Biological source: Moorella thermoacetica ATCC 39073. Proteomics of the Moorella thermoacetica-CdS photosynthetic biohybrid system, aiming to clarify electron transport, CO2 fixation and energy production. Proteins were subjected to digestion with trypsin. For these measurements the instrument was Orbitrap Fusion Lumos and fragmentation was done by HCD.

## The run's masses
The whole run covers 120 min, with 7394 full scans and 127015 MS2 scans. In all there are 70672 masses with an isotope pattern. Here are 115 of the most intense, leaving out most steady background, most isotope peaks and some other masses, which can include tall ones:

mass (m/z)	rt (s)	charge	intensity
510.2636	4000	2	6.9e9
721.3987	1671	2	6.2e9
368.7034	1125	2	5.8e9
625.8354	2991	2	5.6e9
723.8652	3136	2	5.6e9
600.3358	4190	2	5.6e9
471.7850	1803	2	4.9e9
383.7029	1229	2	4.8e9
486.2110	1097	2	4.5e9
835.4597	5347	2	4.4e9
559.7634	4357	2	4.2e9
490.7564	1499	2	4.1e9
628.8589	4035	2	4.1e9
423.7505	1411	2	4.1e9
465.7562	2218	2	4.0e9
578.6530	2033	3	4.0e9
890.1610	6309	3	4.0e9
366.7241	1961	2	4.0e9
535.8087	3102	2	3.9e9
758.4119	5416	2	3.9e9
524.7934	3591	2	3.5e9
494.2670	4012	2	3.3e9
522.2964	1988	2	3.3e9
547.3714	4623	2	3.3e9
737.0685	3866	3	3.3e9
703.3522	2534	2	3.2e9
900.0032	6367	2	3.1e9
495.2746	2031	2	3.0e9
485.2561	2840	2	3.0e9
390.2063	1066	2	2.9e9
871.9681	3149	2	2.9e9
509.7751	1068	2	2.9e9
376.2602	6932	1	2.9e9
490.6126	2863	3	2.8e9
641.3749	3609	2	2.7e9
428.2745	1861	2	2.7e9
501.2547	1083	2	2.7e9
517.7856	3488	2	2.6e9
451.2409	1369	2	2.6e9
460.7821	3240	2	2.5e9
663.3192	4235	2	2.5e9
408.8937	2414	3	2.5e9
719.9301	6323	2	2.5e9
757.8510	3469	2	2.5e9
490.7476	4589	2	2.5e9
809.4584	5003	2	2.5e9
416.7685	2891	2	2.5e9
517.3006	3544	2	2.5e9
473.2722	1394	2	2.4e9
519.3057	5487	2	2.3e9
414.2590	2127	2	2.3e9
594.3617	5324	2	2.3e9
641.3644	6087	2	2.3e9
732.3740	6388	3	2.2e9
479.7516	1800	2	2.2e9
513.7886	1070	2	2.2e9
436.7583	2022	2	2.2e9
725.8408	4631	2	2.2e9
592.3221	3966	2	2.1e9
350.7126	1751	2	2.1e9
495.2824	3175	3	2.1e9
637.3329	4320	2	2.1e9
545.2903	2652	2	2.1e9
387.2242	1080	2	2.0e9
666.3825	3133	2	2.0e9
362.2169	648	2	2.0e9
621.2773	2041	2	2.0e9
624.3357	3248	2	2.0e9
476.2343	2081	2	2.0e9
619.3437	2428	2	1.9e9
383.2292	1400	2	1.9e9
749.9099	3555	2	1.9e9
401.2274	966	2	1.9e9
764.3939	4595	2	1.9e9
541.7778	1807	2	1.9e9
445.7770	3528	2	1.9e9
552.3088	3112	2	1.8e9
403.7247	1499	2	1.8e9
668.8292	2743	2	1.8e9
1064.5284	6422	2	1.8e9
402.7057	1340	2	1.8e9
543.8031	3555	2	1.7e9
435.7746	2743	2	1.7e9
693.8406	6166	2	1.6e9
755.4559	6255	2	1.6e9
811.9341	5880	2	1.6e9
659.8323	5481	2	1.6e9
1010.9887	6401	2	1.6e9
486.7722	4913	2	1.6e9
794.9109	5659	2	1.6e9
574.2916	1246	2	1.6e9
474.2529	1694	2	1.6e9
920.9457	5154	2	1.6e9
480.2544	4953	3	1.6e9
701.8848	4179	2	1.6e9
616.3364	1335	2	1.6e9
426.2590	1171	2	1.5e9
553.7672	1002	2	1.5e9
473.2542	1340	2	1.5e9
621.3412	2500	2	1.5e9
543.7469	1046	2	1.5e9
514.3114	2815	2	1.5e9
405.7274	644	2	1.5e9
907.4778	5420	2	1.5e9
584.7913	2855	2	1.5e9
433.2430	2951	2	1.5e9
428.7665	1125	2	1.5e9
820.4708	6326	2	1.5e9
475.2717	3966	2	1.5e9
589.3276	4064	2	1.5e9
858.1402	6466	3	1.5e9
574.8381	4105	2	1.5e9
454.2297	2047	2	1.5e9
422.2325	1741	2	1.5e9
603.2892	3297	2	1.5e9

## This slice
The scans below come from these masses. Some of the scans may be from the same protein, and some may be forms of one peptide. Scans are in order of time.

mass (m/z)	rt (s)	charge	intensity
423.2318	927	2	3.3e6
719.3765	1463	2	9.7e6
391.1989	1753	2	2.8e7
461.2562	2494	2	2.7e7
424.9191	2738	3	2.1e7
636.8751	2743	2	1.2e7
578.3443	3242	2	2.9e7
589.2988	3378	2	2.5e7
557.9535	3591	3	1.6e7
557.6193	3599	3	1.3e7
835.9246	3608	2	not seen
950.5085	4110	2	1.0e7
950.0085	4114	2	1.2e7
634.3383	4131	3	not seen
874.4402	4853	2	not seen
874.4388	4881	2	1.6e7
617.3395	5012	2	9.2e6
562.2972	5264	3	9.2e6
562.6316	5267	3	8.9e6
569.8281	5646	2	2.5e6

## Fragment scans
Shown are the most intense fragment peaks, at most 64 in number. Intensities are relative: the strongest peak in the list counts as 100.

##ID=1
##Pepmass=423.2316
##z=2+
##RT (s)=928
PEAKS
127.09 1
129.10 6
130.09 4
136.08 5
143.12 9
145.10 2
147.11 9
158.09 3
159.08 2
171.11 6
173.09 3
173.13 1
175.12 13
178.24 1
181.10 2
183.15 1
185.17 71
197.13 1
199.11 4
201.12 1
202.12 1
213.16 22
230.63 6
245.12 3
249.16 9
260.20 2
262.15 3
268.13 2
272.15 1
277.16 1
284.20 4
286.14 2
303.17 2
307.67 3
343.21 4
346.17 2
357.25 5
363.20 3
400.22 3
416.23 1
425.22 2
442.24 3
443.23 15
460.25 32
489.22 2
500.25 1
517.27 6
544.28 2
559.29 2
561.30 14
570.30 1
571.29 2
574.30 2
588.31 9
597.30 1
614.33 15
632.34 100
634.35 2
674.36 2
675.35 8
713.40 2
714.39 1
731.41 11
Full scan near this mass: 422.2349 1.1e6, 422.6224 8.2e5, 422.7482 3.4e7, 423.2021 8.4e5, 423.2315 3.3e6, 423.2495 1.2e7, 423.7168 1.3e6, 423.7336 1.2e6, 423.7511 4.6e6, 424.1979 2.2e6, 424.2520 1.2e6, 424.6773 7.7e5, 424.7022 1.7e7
Fragment ions: {"129.10": "y(1)-H2O", "130.09": "y(1)-NH3", "143.12": "a(2)", "147.11": "y(1)", "171.11": "b(2)", "260.20": "y(2)", "357.25": "y(3)", "489.22": "b(5)", "500.25": "y(4)-NH3", "517.27": "y(4)", "574.30": "y(5)", "675.35": "y(6)"}
Top hit: AVTGC(cam)PIK (prob. 0.90)
From: Signal recognition particle protein (ffh, Q2RJV8)

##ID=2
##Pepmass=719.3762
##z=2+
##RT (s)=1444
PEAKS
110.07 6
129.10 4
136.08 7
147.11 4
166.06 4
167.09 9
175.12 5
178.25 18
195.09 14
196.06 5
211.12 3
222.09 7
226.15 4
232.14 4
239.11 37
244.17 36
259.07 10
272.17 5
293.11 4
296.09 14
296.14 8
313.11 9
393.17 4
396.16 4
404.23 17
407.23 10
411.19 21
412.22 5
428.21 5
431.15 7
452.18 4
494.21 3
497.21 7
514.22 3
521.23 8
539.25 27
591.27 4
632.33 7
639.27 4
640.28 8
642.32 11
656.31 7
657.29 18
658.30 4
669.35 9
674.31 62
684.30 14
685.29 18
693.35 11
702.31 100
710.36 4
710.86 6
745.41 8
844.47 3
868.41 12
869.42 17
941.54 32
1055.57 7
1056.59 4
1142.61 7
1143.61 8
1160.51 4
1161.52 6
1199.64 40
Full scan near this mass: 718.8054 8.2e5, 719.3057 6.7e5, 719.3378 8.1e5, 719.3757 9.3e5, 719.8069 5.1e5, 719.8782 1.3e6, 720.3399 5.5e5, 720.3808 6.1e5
Fragment ions: {"110.07": "Imm-H", "175.12": "y(1)", "211.12": "a(2)", "232.14": "y(2)", "239.11": "b(2)", "296.14": "b(3)", "396.16": "internal-HGSN", "404.23": "y(4)", "497.21": "b(5)", "632.33": "y(6)", "710.36": "p-H2O++", "710.86": "p-NH3++", "745.41": "y(7)", "844.47": "y(8)", "941.54": "y(9)", "1055.57": "y(10)", "1142.61": "y(11)", "1143.61": "y(11) M+1", "1199.64": "y(12)"}
Top hit: THGSNPVILDTAGR (prob. 0.99)
From: Signal recognition particle protein (ffh, Q2RJV8)

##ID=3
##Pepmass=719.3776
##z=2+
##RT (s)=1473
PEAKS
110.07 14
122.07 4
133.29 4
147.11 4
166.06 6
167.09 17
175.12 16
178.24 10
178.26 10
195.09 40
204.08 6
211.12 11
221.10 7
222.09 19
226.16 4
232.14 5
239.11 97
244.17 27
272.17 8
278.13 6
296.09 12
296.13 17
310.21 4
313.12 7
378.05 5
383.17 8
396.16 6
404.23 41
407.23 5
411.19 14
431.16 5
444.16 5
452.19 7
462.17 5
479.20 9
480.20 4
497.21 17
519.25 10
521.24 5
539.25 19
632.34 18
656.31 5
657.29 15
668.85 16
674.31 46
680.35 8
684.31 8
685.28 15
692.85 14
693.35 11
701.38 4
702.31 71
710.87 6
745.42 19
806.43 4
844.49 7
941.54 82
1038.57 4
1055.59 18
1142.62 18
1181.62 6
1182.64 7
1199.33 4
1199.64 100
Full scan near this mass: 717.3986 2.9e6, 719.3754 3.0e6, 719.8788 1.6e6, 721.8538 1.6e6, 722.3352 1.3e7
The same precursor as scan 2 and at about the same time. Recurring here: scan 2's y(4), y(6), y(7), y(8), y(9), y(10), y(11) and y(12).
Fragment ions: {"110.07": "Imm-H", "167.09": "internal-HG-CO", "175.12": "y(1)", "195.09": "internal-HG", "211.12": "a(2)", "221.10": "b(2)-H2O", "232.14": "y(2)", "239.11": "b(2)", "278.13": "b(3)-H2O", "296.13": "b(3)", "310.21": "internal-PVI", "383.17": "b(4)", "396.16": "internal-HGSN", "404.23": "y(4)", "479.20": "b(5)-H2O", "497.21": "b(5)", "519.25": "y(5)", "632.34": "y(6)", "668.85": "y(13)++", "745.42": "y(7)", "844.49": "y(8)", "941.54": "y(9)", "1055.59": "y(10)", "1142.62": "y(11)", "1181.62": "y(12)-H2O", "1182.64": "y(12)-H2O M+1", "1199.64": "y(12)"}
Top hit: THGSNPVILDTAGR (prob. 0.99)
From: Signal recognition particle protein (ffh, Q2RJV8)

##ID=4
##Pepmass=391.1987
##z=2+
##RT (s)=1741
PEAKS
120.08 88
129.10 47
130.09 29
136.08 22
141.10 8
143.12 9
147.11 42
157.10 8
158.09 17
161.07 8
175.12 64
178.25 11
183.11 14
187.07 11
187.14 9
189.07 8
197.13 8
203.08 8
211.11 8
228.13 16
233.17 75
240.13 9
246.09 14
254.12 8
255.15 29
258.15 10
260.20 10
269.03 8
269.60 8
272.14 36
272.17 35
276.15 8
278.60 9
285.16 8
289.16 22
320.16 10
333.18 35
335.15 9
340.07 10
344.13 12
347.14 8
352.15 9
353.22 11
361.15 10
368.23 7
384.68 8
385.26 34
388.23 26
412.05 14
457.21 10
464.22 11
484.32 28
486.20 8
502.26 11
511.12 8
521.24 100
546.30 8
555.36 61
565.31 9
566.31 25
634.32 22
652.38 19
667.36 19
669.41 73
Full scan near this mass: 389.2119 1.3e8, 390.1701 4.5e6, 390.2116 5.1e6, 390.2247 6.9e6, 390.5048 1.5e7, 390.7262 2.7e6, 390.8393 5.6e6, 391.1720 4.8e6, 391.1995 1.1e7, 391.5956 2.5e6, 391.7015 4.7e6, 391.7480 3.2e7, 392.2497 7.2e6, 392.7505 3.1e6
Fragment ions: {"120.08": "Imm-F", "129.10": "y(1)-H2O", "130.09": "y(1)-NH3", "147.11": "y(1)", "233.17": "a(2)", "246.09": "internal-GMG", "258.15": "y(2)-H2O", "276.15": "y(2)", "333.18": "y(3)", "464.22": "y(4)", "521.24": "y(5)", "634.32": "y(6)"}
Top hit: FIGMGEK (prob. 0.99)
From: Signal recognition particle protein (ffh, Q2RJV8)
Further peaks fit a co-eluting peptide: INAVLPR, charge 2, m/z 391.75; its peaks: y(1) 175.12, b(2) 228.13, y(2) 272.17, y(3) 385.26, y(4) 484.32, y(5) 555.36, y(6) 669.41

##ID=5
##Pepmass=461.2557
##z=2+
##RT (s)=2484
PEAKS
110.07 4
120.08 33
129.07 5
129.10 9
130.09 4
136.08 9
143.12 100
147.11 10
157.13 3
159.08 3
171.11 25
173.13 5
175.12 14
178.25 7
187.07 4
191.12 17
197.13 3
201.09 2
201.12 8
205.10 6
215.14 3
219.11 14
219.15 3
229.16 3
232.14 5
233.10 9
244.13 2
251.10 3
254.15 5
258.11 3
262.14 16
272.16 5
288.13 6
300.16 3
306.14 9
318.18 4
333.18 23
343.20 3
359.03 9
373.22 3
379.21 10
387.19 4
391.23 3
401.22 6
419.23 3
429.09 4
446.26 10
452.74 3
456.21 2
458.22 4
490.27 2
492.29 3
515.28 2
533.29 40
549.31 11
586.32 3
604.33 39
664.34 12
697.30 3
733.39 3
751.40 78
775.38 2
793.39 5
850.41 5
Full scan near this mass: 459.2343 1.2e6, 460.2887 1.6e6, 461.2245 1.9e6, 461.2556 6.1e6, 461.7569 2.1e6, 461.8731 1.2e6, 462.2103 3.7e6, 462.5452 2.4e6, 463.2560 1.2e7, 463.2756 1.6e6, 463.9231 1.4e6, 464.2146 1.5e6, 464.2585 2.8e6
Fragment ions: {"120.08": "Imm-F", "129.10": "y(1)-H2O", "130.09": "y(1)-NH3", "143.12": "a(2)", "147.11": "y(1)", "159.08": "internal-AS", "171.11": "b(2)", "173.13": "internal-SL-CO", "187.07": "internal-AD", "191.12": "internal-FA-CO", "201.12": "internal-SL", "219.11": "internal-FA", "244.13": "y(2)-H2O", "254.15": "internal-ASL-H2O", "262.14": "y(2)", "272.16": "internal-ASL", "288.13": "internal-FAS-H2O", "300.16": "internal-LAD", "306.14": "internal-FAS", "318.18": "b(3)", "333.18": "y(3)", "387.19": "internal-SLAD", "419.23": "internal-FASL", "446.26": "y(4)", "515.28": "y(5)-H2O", "533.29": "y(5)", "586.32": "y(6)-H2O", "604.33": "y(6)", "733.39": "y(7)-H2O", "751.40": "y(7)"}
Top hit: AVFASLADK (prob. 0.99)
From: Signal recognition particle protein (ffh, Q2RJV8)

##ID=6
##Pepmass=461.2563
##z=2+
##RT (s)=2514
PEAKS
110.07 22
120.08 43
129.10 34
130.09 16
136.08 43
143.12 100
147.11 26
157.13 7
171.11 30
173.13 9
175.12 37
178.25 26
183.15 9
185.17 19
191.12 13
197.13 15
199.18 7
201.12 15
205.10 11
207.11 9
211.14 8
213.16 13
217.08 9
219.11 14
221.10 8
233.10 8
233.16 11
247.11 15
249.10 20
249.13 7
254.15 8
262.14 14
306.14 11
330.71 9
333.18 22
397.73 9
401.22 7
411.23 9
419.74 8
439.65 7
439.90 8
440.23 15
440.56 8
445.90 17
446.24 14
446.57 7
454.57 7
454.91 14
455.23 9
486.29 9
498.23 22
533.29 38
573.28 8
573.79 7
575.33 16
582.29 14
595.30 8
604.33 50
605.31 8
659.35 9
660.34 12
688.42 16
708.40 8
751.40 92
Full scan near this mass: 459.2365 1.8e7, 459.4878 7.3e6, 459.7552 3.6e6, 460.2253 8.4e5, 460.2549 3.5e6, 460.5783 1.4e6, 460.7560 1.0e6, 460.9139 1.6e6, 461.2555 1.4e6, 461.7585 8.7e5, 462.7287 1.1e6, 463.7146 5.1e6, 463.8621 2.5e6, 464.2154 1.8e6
The same precursor as scan 5. The peaks in common include that scan's b(2), y(1), y(2), y(3), y(5), y(6) and y(7).
Fragment ions: {"120.08": "Imm-F", "129.10": "y(1)-H2O", "130.09": "y(1)-NH3", "143.12": "a(2)", "147.11": "y(1)", "171.11": "b(2)", "262.14": "y(2)", "306.14": "internal-FAS", "333.18": "y(3)", "533.29": "y(5)", "604.33": "y(6)", "751.40": "y(7)"}
Top hit: AVFASLADK (prob. 0.99)
From: Signal recognition particle protein (ffh, Q2RJV8)

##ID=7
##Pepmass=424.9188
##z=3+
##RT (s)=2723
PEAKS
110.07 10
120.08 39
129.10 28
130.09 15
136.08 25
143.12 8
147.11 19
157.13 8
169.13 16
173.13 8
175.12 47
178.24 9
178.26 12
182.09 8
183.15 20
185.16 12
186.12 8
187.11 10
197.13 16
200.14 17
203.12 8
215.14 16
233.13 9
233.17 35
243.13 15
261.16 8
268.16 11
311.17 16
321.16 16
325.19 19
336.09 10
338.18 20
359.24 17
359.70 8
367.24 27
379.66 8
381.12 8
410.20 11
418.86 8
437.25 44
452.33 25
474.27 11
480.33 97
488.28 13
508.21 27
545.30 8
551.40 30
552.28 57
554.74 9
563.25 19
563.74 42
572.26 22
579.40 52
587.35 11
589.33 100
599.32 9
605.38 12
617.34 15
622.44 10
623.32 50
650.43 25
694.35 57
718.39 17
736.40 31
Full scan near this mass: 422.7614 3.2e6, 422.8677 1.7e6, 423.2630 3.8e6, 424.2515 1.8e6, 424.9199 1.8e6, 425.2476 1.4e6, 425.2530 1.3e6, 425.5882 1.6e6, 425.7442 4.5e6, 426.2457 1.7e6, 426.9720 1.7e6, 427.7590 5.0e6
Fragment ions: {"136.08": "Imm-Y", "175.12": "y(1)", "321.16": "y(2)-NH3", "338.18": "y(2)", "367.24": "b(3)", "437.25": "y(3)", "452.33": "a(4)", "480.33": "b(4)", "551.40": "a(5)", "552.28": "y(4)", "579.40": "b(5)", "622.44": "a(6)", "623.32": "y(5)", "650.43": "b(6)", "694.35": "y(6)"}
Top hit: RPLLVAADVYR (prob. 0.99)
From: Signal recognition particle protein (ffh, Q2RJV8)

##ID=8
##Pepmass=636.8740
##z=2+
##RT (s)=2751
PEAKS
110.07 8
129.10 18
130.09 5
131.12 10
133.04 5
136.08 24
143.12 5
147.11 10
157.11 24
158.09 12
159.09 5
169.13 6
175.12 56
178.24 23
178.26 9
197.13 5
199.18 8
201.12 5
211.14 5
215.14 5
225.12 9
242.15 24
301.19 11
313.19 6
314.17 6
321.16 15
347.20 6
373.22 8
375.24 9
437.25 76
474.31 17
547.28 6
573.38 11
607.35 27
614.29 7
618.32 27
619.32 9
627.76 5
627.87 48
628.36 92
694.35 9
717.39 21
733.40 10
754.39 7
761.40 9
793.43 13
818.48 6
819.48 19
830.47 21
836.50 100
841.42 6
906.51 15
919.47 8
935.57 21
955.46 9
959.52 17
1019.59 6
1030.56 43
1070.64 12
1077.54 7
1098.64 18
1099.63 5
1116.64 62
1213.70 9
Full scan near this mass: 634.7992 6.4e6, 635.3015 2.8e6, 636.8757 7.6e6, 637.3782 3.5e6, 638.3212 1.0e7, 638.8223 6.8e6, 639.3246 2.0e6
Same neutral mass as scan 7, in a different charge state and at about the same time. The peaks in common include that scan's y(1), y(3) and y(6).
Fragment ions: {"136.08": "Imm-Y", "157.11": "y(1)-H2O", "158.09": "y(1)-NH3", "175.12": "y(1)", "211.14": "internal-PL", "242.15": "internal-VAA", "321.16": "y(2)-NH3", "437.25": "y(3)", "627.87": "p-H2O++", "628.36": "p-NH3++", "694.35": "y(6)", "793.43": "y(7)", "818.48": "b(8)-H2O", "819.48": "b(8)-NH3", "836.50": "b(8)", "906.51": "y(8)", "935.57": "b(9)", "1019.59": "y(9)", "1070.64": "a(10)", "1098.64": "b(10)", "1099.63": "y(10)-NH3", "1116.64": "y(10)"}
Top hit: RPLLVAADVYR (prob. 0.99)
From: Signal recognition particle protein (ffh, Q2RJV8)

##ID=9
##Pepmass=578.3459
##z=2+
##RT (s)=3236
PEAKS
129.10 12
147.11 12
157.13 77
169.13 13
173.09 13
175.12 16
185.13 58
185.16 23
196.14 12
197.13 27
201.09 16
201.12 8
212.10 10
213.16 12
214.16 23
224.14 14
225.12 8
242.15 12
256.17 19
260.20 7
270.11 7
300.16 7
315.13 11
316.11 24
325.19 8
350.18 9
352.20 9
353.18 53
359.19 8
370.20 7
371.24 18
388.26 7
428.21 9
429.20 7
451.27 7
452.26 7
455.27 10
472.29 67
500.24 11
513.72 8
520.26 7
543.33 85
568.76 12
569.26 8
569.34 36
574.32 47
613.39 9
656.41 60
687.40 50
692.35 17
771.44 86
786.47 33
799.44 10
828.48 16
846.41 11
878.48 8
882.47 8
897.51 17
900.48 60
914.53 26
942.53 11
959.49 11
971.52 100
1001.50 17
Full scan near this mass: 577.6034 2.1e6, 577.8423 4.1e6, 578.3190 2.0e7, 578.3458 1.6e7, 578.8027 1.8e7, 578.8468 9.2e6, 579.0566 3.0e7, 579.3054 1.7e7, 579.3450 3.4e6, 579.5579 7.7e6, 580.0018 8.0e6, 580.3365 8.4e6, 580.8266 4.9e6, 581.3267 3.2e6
Fragment ions: {"129.10": "y(1)-H2O", "147.11": "y(1)", "214.16": "a(2)", "224.14": "b(2)-H2O", "225.12": "b(2)-NH3", "242.15": "b(2)", "260.20": "y(2)", "300.16": "internal-LGE", "315.13": "internal-GEQ", "352.20": "b(3)-H2O", "353.18": "b(3)-NH3", "388.26": "y(3)", "428.21": "internal-LGEQ", "451.27": "b(4)-H2O", "452.26": "b(4)-NH3", "569.34": "p-H2O++", "574.32": "y(5)", "687.40": "y(6)", "786.47": "y(7)", "878.48": "b(8)-H2O", "897.51": "y(8)-NH3", "914.53": "y(8)"}
Top hit: QLQVLGEQLK (prob. 0.90)
From: Signal recognition particle protein (ffh, Q2RJV8)
Further peaks fit a co-eluting peptide: ALAEDIAPLSR, charge 2, m/z 578.32; its peaks: y(1) 175.12, b(2) 185.13, b(3) 256.17, y(4) 472.29, b(5) 500.24, y(5) 543.33, y(6) 656.41, y(7) 771.44, y(8) 900.48, y(9) 971.52

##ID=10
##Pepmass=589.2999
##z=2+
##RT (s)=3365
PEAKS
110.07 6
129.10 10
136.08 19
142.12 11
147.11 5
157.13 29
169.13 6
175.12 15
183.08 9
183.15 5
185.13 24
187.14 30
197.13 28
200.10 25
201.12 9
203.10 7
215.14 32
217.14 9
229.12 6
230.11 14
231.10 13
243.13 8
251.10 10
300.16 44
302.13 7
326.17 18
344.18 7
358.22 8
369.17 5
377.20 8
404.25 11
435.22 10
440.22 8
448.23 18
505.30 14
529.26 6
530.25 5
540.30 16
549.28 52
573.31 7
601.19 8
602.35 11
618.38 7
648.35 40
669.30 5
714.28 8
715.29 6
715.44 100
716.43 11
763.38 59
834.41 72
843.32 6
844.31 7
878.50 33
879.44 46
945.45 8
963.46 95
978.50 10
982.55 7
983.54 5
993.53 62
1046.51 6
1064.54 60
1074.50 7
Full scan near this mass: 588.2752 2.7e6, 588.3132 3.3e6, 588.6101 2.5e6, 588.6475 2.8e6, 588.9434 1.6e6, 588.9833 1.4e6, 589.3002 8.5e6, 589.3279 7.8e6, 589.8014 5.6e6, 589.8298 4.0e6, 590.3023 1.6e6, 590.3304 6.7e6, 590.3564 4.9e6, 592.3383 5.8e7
Fragment ions: {"175.12": "y(1)", "187.14": "a(2)", "197.13": "b(2)-H2O", "215.14": "b(2)", "302.13": "internal-TEA", "326.17": "b(3)-H2O", "344.18": "b(3)", "377.20": "y(3)", "448.23": "y(4)", "549.28": "y(5)", "648.35": "y(6)", "763.38": "y(7)", "834.41": "y(8)", "945.45": "y(9)-H2O", "963.46": "y(9)"}
Top hit: LTEADVTAAMR (prob. 0.99)
From: Signal recognition particle protein (ffh, Q2RJV8)
Further peaks fit a co-eluting peptide: IADYPLTSGLK, charge 2, m/z 589.33; its peaks: y(1) 147.11, b(2) 185.13, b(3) 300.16, y(4) 404.25, y(5) 505.30, y(6) 618.38, y(7) 715.44, y(8) 878.50, y(9) 993.53

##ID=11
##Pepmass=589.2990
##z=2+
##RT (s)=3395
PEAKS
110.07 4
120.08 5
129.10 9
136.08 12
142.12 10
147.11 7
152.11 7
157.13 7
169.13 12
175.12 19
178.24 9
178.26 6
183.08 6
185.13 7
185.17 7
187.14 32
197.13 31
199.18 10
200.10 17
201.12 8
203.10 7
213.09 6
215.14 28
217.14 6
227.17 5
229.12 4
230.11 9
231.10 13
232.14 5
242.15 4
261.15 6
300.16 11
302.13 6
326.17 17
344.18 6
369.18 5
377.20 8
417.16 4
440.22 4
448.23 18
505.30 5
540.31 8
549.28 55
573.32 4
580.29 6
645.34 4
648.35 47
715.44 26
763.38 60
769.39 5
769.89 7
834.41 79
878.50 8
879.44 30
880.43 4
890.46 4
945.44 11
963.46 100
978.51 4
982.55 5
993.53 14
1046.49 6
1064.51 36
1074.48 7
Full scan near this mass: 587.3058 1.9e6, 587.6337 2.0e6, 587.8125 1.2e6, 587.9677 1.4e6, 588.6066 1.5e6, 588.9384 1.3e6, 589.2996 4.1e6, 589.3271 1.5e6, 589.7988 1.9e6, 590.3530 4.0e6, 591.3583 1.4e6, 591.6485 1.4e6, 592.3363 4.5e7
Same precursor as scan 10. Shared peaks include that scan's y(1), y(3), y(4), y(5), y(6), y(7), y(8) and y(9).
Fragment ions: {"175.12": "y(1)", "187.14": "a(2)", "197.13": "b(2)-H2O", "201.12": "internal-VT", "203.10": "internal-TE-CO", "213.09": "internal-TE-H2O", "215.14": "b(2)", "231.10": "internal-TE", "302.13": "internal-TEA", "326.17": "b(3)-H2O", "344.18": "b(3)", "377.20": "y(3)", "417.16": "internal-TEAD", "448.23": "y(4)", "549.28": "y(5)", "580.29": "p-H2O++", "648.35": "y(6)", "763.38": "y(7)", "834.41": "y(8)", "945.44": "y(9)-H2O", "963.46": "y(9)", "1046.49": "y(10)-H2O", "1064.51": "y(10)"}
Top hit: LTEADVTAAMR (prob. 0.99)
From: Signal recognition particle protein (ffh, Q2RJV8)
Further peaks fit a co-eluting peptide: IADYPLTSGLK, charge 2, m/z 589.33; its peaks: y(1) 147.11, b(2) 185.13, b(3) 300.16, y(5) 505.30, y(7) 715.44, y(8) 878.50, y(9) 993.53

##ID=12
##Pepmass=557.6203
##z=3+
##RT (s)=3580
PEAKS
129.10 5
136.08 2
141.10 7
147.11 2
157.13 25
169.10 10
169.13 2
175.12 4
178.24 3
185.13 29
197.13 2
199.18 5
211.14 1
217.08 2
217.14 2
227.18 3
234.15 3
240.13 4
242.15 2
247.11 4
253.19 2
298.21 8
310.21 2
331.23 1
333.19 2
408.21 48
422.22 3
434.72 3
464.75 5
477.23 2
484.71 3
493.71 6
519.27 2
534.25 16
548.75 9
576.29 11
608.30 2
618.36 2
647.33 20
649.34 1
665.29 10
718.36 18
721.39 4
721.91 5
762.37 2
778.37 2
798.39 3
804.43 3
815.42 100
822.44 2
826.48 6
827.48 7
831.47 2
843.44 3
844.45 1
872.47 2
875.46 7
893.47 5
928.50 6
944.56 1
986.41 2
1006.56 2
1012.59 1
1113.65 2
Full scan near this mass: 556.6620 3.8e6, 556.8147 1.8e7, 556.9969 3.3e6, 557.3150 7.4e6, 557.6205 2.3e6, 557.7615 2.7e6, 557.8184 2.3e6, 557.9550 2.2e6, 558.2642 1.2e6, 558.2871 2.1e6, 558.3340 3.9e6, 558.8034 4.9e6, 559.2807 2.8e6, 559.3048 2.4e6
Fragment ions: {"129.10": "y(1)-H2O", "147.11": "y(1)", "234.15": "y(2)", "240.13": "b(4)++", "477.23": "y(5)", "534.25": "y(6)", "608.30": "b(5)", "665.29": "y(7)", "721.39": "b(6)", "778.37": "y(8)", "804.43": "b(7)-H2O", "822.44": "b(7)", "875.46": "b(8)-H2O", "893.47": "b(8)", "1006.56": "b(9)"}
Top hit: IVHEELTALMGGGESK (prob. 0.90)
From: Signal recognition particle protein (ffh, Q2RJV8)
Further peaks fit a co-eluting peptide: AIIPAAGWGTR, charge 2, m/z 556.82; its peaks: y(1) 175.12, b(2) 185.13, b(3) 298.21, y(3) 333.19, y(4) 519.27, y(5) 576.29, y(6) 647.33, y(7) 718.36, y(8) 815.42, y(9) 928.50

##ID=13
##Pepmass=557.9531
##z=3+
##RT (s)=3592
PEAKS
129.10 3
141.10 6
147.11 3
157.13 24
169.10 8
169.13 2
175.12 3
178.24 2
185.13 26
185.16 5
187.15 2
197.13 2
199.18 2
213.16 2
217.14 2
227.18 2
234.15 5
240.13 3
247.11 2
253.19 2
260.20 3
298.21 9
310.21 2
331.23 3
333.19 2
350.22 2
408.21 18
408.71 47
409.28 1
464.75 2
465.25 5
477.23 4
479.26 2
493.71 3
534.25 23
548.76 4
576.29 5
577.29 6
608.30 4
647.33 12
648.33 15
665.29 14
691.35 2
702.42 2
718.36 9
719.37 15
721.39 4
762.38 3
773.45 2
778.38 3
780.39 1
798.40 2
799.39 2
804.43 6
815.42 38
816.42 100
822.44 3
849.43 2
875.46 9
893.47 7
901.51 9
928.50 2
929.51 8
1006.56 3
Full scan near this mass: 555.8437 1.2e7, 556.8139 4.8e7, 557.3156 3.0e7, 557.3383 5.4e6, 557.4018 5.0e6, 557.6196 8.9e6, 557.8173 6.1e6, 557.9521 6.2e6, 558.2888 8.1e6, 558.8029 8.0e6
Fragment ions: {"129.10": "y(1)-H2O", "147.11": "y(1)", "185.16": "a(2)", "213.16": "b(2)", "234.15": "y(2)", "240.13": "b(4)++", "350.22": "b(3)", "477.23": "y(5)", "479.26": "b(4)", "534.25": "y(6)", "608.30": "b(5)", "665.29": "y(7)", "721.39": "b(6)", "778.38": "y(8)", "804.43": "b(7)-H2O", "822.44": "b(7)", "849.43": "y(9)", "875.46": "b(8)-H2O", "893.47": "b(8)", "1006.56": "b(9)"}
Top hit: IVHEELTALMGGGESK with an M+1 precursor (prob. 0.99)
From: Signal recognition particle protein (ffh, Q2RJV8)

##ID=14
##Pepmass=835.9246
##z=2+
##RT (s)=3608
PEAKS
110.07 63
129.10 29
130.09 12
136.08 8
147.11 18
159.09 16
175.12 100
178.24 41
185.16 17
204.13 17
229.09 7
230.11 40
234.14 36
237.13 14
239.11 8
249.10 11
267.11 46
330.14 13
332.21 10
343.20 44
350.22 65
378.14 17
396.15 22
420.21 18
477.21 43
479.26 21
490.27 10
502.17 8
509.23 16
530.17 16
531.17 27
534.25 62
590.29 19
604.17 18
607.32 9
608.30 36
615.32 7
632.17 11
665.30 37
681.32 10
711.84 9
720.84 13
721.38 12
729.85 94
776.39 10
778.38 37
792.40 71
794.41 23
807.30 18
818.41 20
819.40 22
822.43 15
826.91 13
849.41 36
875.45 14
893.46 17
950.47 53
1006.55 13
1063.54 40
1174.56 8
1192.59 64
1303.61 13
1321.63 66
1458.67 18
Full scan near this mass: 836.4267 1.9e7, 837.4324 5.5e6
The same neutral mass as scan 12, at another charge and at about the same time. The peaks in common include that scan's b(7), b(8), b(9), y(1), y(2), y(6), y(7) and y(8).
Fragment ions: {"110.07": "Imm-H", "129.10": "y(1)-H2O", "130.09": "y(1)-NH3", "147.11": "y(1)", "185.16": "a(2)", "234.14": "y(2)", "237.13": "internal-VH", "239.11": "internal-HE-CO", "249.10": "internal-HE-H2O", "267.11": "internal-HE", "332.21": "b(3)-H2O", "350.22": "b(3)", "378.14": "internal-HEE-H2O", "396.15": "internal-HEE", "420.21": "y(4)", "479.26": "b(4)", "509.23": "internal-HEEL", "534.25": "y(6)", "590.29": "b(5)-H2O", "608.30": "b(5)", "665.30": "y(7)", "720.84": "y(14)-H2O++", "721.38": "b(6)", "729.85": "y(14)++", "778.38": "y(8)", "822.43": "b(7)", "826.91": "p-H2O++", "849.41": "y(9)", "875.45": "b(8)-H2O", "893.46": "b(8)", "950.47": "y(10)", "1006.55": "b(9)", "1063.54": "y(11)", "1192.59": "y(12)", "1303.61": "y(13)-H2O", "1321.63": "y(13)", "1458.67": "y(14)"}
Top hit: IVHEELTALMGGGESK (prob. 0.99)
From: Signal recognition particle protein (ffh, Q2RJV8)

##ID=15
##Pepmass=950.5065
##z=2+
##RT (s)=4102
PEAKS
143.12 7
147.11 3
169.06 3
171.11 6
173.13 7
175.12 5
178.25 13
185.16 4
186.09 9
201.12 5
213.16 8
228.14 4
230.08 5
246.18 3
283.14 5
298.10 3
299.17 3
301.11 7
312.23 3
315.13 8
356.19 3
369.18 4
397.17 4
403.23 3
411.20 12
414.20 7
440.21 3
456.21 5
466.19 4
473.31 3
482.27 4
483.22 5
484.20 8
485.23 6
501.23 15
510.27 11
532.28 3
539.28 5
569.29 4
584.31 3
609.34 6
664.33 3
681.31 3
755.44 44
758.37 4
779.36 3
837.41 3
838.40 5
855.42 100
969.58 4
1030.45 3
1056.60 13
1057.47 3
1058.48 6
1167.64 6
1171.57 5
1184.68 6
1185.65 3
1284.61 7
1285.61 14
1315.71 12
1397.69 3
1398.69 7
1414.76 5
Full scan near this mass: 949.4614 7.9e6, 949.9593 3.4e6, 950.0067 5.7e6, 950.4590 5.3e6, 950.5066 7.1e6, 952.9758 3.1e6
Fragment ions: {"143.12": "a(2)", "147.11": "y(1)", "171.11": "b(2)", "228.14": "b(3)", "246.18": "y(2)", "283.14": "internal-PGQ", "315.13": "internal-GQE", "356.19": "b(4)", "414.20": "internal-VGQE", "473.31": "y(4)", "485.23": "b(5)", "510.27": "internal-PGQQV", "584.31": "b(6)", "609.34": "internal-PGQQVV", "755.44": "y(7)", "969.58": "y(9)", "1056.60": "y(10)", "1167.64": "y(11)-NH3", "1184.68": "y(11)", "1315.71": "y(12)", "1414.76": "y(13)"}
Top hit: AVGQEVMQSLTPGQQVVK with an M+1 precursor (prob. 0.99)
From: Signal recognition particle protein (ffh, Q2RJV8)

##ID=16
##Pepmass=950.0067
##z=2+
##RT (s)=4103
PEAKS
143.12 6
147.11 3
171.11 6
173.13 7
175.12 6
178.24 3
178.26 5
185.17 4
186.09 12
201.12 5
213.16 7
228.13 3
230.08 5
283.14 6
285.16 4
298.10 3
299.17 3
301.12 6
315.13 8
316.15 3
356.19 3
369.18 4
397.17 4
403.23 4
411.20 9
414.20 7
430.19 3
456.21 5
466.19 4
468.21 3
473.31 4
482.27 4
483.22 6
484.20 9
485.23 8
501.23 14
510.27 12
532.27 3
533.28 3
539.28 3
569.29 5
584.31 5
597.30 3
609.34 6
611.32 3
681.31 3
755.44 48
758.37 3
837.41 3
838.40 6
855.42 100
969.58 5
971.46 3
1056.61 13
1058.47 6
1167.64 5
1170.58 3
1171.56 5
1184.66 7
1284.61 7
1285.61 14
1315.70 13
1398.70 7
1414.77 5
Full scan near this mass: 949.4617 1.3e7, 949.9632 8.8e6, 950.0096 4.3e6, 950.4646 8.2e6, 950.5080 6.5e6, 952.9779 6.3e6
Fragment ions: {"143.12": "a(2)", "147.11": "y(1)", "171.11": "b(2)", "228.13": "b(3)", "283.14": "internal-PGQ", "285.16": "internal-VGQ", "315.13": "internal-GQE", "356.19": "b(4)", "411.20": "internal-PGQQ", "414.20": "internal-VGQE", "468.21": "b(5)-NH3", "473.31": "y(4)", "485.23": "b(5)", "510.27": "internal-PGQQV", "584.31": "b(6)", "609.34": "internal-PGQQVV", "755.44": "y(7)", "969.58": "y(9)", "1056.61": "y(10)", "1167.64": "y(11)-NH3", "1184.66": "y(11)", "1315.70": "y(12)", "1414.77": "y(13)"}
Top hit: AVGQEVMQSLTPGQQVVK (prob. 0.99)
From: Signal recognition particle protein (ffh, Q2RJV8)
Further peaks fit a co-eluting peptide: SLDNAINLSDPPEEVER, charge 2, m/z 949.45; its peaks: y(1) 175.12, b(2) 201.12, b(3) 316.15, y(3) 403.23, b(5) 501.23, y(4) 532.27, y(6) 758.37, y(7) 855.42, y(11) 1284.61

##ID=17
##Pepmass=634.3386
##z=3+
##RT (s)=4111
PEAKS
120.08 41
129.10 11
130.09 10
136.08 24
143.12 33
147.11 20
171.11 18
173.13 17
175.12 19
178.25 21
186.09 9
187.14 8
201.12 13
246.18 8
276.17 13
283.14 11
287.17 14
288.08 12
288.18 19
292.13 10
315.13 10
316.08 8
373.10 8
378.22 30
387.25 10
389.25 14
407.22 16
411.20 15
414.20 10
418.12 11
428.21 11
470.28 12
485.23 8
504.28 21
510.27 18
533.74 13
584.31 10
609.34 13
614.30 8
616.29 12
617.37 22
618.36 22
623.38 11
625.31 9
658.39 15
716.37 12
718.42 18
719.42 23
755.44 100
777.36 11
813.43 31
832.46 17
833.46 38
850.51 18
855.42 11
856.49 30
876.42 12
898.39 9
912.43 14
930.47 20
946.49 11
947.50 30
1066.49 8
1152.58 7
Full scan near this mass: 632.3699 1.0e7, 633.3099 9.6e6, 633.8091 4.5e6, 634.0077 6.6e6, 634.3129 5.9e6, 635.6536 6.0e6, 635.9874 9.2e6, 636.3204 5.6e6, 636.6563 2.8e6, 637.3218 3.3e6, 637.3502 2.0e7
Fragment ions: {"129.10": "y(1)-H2O", "130.09": "y(1)-NH3", "143.12": "a(2)", "147.11": "y(1)", "171.11": "b(2)", "173.13": "y(3)++", "246.18": "y(2)", "283.14": "internal-PGQ", "315.13": "internal-GQE", "378.22": "y(7)++", "411.20": "internal-PGQQ", "414.20": "internal-VGQE", "485.23": "b(5)", "510.27": "internal-PGQQV", "584.31": "b(6)", "609.34": "internal-PGQQVV", "658.39": "y(6)", "755.44": "y(7)", "856.49": "y(8)", "912.43": "b(9)-H2O"}
Top hit: AVGQEVMQSLTPGQQVVK with an M+2 precursor (prob. 0.98)
From: Signal recognition particle protein (ffh, Q2RJV8)

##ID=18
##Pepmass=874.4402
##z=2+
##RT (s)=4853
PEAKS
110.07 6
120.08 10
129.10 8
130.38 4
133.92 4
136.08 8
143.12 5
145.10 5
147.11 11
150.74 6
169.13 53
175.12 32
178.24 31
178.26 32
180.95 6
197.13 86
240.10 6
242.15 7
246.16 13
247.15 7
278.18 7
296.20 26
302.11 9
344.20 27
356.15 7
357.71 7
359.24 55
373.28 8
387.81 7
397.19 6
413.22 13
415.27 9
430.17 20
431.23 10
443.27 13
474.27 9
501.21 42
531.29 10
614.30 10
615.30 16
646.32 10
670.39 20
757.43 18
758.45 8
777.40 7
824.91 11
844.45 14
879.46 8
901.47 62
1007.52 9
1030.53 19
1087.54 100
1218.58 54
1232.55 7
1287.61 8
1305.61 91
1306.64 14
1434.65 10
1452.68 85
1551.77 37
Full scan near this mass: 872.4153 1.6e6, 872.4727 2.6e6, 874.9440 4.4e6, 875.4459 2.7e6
Fragment ions: {"120.08": "Imm-F", "169.13": "a(2)", "175.12": "y(1)", "197.13": "b(2)", "246.16": "y(2)", "247.15": "internal-VF", "278.18": "b(3)-H2O", "296.20": "b(3)", "344.20": "internal-PVF", "359.24": "y(3)", "443.27": "b(4)", "474.27": "y(4)", "670.39": "y(6)", "757.43": "y(7)", "824.91": "y(16)++", "844.45": "y(8)", "901.47": "y(9)", "1030.53": "y(10)", "1087.54": "y(11)", "1218.58": "y(12)", "1287.61": "y(13)-H2O", "1305.61": "y(13)", "1452.68": "y(14)"}
Top hit: VPVFSMGEGSSPVDIAR (prob. 0.99)
From: Signal recognition particle protein (ffh, Q2RJV8)

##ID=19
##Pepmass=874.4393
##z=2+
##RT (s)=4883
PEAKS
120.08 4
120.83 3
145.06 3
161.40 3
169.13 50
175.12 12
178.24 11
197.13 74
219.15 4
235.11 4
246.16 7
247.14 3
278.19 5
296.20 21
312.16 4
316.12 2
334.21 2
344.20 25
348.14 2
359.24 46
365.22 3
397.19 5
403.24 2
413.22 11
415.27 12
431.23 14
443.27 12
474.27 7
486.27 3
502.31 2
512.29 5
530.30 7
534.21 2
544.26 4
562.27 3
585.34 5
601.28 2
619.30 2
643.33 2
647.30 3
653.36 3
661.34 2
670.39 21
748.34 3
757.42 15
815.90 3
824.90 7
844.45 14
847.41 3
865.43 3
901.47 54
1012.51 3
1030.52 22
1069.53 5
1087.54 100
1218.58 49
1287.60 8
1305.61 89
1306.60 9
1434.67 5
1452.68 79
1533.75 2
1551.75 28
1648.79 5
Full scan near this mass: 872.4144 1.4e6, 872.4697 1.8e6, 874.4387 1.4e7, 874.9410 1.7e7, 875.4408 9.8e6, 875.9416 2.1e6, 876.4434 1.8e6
The same precursor as scan 18. Recurring here: that scan's y(8), y(9), y(10), y(11), y(12), y(13), y(14) and y(16)++.
Fragment ions: {"120.08": "Imm-F", "169.13": "a(2)", "175.12": "y(1)", "197.13": "b(2)", "219.15": "internal-VF-CO", "235.11": "internal-FS", "246.16": "y(2)", "247.14": "internal-VF", "278.19": "b(3)-H2O", "296.20": "b(3)", "312.16": "internal-PVD", "344.20": "internal-PVF", "359.24": "y(3)", "415.27": "a(4)", "431.23": "internal-PVFS", "443.27": "b(4)", "474.27": "y(4)", "502.31": "a(5)", "512.29": "b(5)-H2O", "530.30": "b(5)", "562.27": "internal-PVFSM", "601.28": "y(12)-NH3++", "619.30": "internal-PVFSMG", "643.33": "b(6)-H2O", "653.36": "y(6)-NH3", "661.34": "b(6)", "670.39": "y(6)", "757.42": "y(7)", "815.90": "y(16)-H2O++", "824.90": "y(16)++", "844.45": "y(8)", "847.41": "b(8)", "865.43": "p-H2O++", "901.47": "y(9)", "1012.51": "y(10)-H2O", "1030.52": "y(10)", "1069.53": "y(11)-H2O", "1087.54": "y(11)", "1218.58": "y(12)", "1287.60": "y(13)-H2O", "1305.61": "y(13)", "1434.67": "y(14)-H2O", "1452.68": "y(14)", "1533.75": "y(15)-H2O", "1551.75": "y(15)", "1648.79": "y(16)"}
Top hit: VPVFSMGEGSSPVDIAR (prob. 0.99)
From: Signal recognition particle protein (ffh, Q2RJV8)

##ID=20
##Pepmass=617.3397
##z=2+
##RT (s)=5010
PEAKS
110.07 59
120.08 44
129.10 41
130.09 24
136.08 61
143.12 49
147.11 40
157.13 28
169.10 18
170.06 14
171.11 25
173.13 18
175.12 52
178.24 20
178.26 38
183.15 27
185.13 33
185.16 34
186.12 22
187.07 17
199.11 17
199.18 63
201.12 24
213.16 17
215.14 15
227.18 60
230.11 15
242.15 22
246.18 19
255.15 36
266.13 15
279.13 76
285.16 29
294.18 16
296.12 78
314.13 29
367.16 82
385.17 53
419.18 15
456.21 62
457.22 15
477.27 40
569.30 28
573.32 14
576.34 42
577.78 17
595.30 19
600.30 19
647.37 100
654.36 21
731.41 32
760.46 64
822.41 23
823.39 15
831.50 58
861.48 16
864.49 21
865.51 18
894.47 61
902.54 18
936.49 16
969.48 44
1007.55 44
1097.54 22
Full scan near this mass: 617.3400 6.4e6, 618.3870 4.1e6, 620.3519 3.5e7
Fragment ions: {"120.08": "Imm-F", "129.10": "y(1)-H2O", "130.09": "y(1)-NH3", "147.11": "y(1)", "157.13": "a(2)", "185.13": "b(2)", "294.18": "y(2)", "823.39": "y(7)", "936.49": "y(8)"}
Top hit: LALLEADVN(deam)FK (prob. 0.60); or anything else (prob. 0.40)
From: Signal recognition particle protein (ffh, Q2RJV8), if the peptide is right

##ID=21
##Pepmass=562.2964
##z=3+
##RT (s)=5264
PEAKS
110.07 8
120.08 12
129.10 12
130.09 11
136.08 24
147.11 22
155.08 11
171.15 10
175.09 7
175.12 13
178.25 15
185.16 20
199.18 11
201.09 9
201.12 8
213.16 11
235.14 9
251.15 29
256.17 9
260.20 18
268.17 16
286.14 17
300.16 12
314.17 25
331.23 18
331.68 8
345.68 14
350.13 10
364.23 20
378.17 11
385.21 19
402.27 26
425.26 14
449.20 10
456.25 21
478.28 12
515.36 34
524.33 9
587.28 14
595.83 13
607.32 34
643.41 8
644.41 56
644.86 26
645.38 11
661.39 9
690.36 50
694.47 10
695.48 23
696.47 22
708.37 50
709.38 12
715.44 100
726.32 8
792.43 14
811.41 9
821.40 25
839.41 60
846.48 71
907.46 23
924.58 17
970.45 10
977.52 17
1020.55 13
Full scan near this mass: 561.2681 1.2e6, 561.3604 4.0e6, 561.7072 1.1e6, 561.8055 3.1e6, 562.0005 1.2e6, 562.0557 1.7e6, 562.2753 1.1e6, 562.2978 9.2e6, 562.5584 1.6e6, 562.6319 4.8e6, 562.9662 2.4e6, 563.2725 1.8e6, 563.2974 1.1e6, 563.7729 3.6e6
Fragment ions: {"110.07": "Imm-H", "129.10": "y(1)-H2O", "130.09": "y(1)-NH3", "147.11": "y(1)", "201.09": "internal-AE", "251.15": "b(2)", "256.17": "internal-LAA", "260.20": "y(2)", "314.17": "internal-AEL", "331.23": "y(3)", "345.68": "b(6)-H2O++", "364.23": "b(3)", "385.21": "internal-AELA", "402.27": "y(4)", "478.28": "b(4)", "515.36": "y(5)", "607.32": "b(5)", "690.36": "b(6)-H2O", "708.37": "b(6)", "715.44": "y(7)", "811.41": "a(7)", "821.40": "b(7)-H2O", "839.41": "b(7)", "846.48": "y(8)", "970.45": "b(8)", "977.52": "y(9)"}
Top hit: LHINETMMAELAAIK (prob. 0.99)
From: Signal recognition particle protein (ffh, Q2RJV8)
Further peaks fit a co-eluting peptide: VIDAGGMIVTPGLIDMHVHLR, charge 4, m/z 561.81; its peaks: y(1) 175.12, b(2) 213.16, y(3) 425.26, b(5) 456.25, y(4) 524.33, y(5) 661.39, y(6) 792.43, y(7) 907.46, y(8) 1020.55

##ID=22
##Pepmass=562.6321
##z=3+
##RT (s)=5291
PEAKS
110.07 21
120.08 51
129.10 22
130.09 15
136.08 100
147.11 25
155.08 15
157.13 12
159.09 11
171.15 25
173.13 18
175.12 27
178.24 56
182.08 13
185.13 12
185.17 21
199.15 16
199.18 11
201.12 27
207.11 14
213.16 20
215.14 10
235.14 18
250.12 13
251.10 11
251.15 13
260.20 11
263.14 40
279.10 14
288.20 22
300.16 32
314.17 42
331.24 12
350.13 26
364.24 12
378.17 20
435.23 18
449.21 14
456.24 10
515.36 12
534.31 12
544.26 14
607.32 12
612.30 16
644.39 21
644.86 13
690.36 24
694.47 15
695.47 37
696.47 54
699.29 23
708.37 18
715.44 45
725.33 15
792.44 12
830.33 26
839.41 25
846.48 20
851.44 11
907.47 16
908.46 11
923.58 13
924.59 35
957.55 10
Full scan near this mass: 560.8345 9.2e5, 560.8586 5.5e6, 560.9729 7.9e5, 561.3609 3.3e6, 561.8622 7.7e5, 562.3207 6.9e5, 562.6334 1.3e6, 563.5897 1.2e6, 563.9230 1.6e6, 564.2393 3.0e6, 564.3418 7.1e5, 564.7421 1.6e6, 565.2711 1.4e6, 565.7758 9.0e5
Fragment ions: {"110.07": "Imm-H", "129.10": "y(1)-H2O", "130.09": "y(1)-NH3", "147.11": "y(1)", "251.15": "b(2)", "260.20": "y(2)", "314.17": "internal-AEL", "331.24": "y(3)", "364.24": "b(3)", "515.36": "y(5)", "607.32": "b(5)", "644.39": "y(6)", "690.36": "b(6)-H2O", "708.37": "b(6)", "715.44": "y(7)", "839.41": "b(7)", "846.48": "y(8)"}
Top hit: LHINETMMAELAAIK with an M+1 precursor (prob. 0.99)
From: Signal recognition particle protein (ffh, Q2RJV8)

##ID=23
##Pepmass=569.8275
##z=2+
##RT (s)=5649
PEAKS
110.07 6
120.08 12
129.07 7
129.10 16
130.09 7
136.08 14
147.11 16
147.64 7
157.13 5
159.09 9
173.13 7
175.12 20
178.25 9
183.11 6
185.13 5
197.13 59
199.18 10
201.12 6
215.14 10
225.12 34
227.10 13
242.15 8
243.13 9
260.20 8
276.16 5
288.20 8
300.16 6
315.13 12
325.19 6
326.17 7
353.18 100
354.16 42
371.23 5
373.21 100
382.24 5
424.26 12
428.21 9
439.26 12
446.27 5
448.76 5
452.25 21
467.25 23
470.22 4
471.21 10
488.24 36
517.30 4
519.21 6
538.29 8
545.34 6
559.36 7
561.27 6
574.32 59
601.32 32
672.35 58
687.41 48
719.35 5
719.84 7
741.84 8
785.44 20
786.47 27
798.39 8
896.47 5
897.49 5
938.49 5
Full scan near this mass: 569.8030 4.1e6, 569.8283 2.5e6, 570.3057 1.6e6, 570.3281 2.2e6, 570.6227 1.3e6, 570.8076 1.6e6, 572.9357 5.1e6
Relative to scan 9, this peptide measures about 17.04 Da lighter. The peaks in common include scan 9's y(1), y(2), y(5) and y(6).
Fragment ions: {"129.10": "y(1)-H2O", "130.09": "y(1)-NH3", "147.11": "y(1)", "197.13": "a(2)", "225.12": "b(2)", "260.20": "y(2)", "300.16": "internal-LGE", "315.13": "internal-GEQ", "325.19": "a(3)", "353.18": "b(3)", "371.23": "y(3)-NH3", "424.26": "a(4)", "428.21": "internal-LGEQ", "448.76": "y(8)-H2O++", "452.25": "b(4)", "517.30": "y(4)", "574.32": "y(5)", "687.41": "y(6)"}
Top hit: (pyro)-QLQVLGEQLK (prob. 0.99)
From: Signal recognition particle protein (ffh, Q2RJV8)

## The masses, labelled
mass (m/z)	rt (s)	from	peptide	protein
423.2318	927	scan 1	AVTGC(cam)PIK	ffh
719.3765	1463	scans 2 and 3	THGSNPVILDTAGR	ffh
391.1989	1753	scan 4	FIGMGEK	ffh
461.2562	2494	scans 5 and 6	AVFASLADK	ffh
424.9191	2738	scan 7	RPLLVAADVYR	ffh
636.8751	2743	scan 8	RPLLVAADVYR	ffh
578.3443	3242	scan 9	QLQVLGEQLK	ffh
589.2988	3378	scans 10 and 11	LTEADVTAAMR	ffh
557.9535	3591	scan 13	IVHEELTALMGGGESK with an M+1 precursor	ffh
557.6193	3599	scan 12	IVHEELTALMGGGESK	ffh
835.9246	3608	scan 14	IVHEELTALMGGGESK	ffh
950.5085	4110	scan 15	AVGQEVMQSLTPGQQVVK with an M+1 precursor	ffh
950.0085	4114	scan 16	AVGQEVMQSLTPGQQVVK	ffh
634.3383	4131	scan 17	AVGQEVMQSLTPGQQVVK with an M+2 precursor	ffh
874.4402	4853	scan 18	VPVFSMGEGSSPVDIAR	ffh
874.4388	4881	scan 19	VPVFSMGEGSSPVDIAR	ffh
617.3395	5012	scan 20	LALLEADVN(deam)FK (uncertain)	ffh, if the peptide is right
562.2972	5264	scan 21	LHINETMMAELAAIK	ffh
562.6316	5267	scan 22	LHINETMMAELAAIK with an M+1 precursor	ffh
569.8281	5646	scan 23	(pyro)-QLQVLGEQLK	ffh

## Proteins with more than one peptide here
- Scans 1, 2, 3, 4, 5, 6, 7, 8, 9, 10, 11, 12, 13, 14, 15, 16, 17, 18, 19, 21, 22 and 23: 11 peptides of Signal recognition particle protein (ffh, Q2RJV8). These scans cover residues 2-10, 24-34, 61-94, 132-142, 148-174, 182-210 and 265-279 of its 447 residues. Scan 20 may belong here too.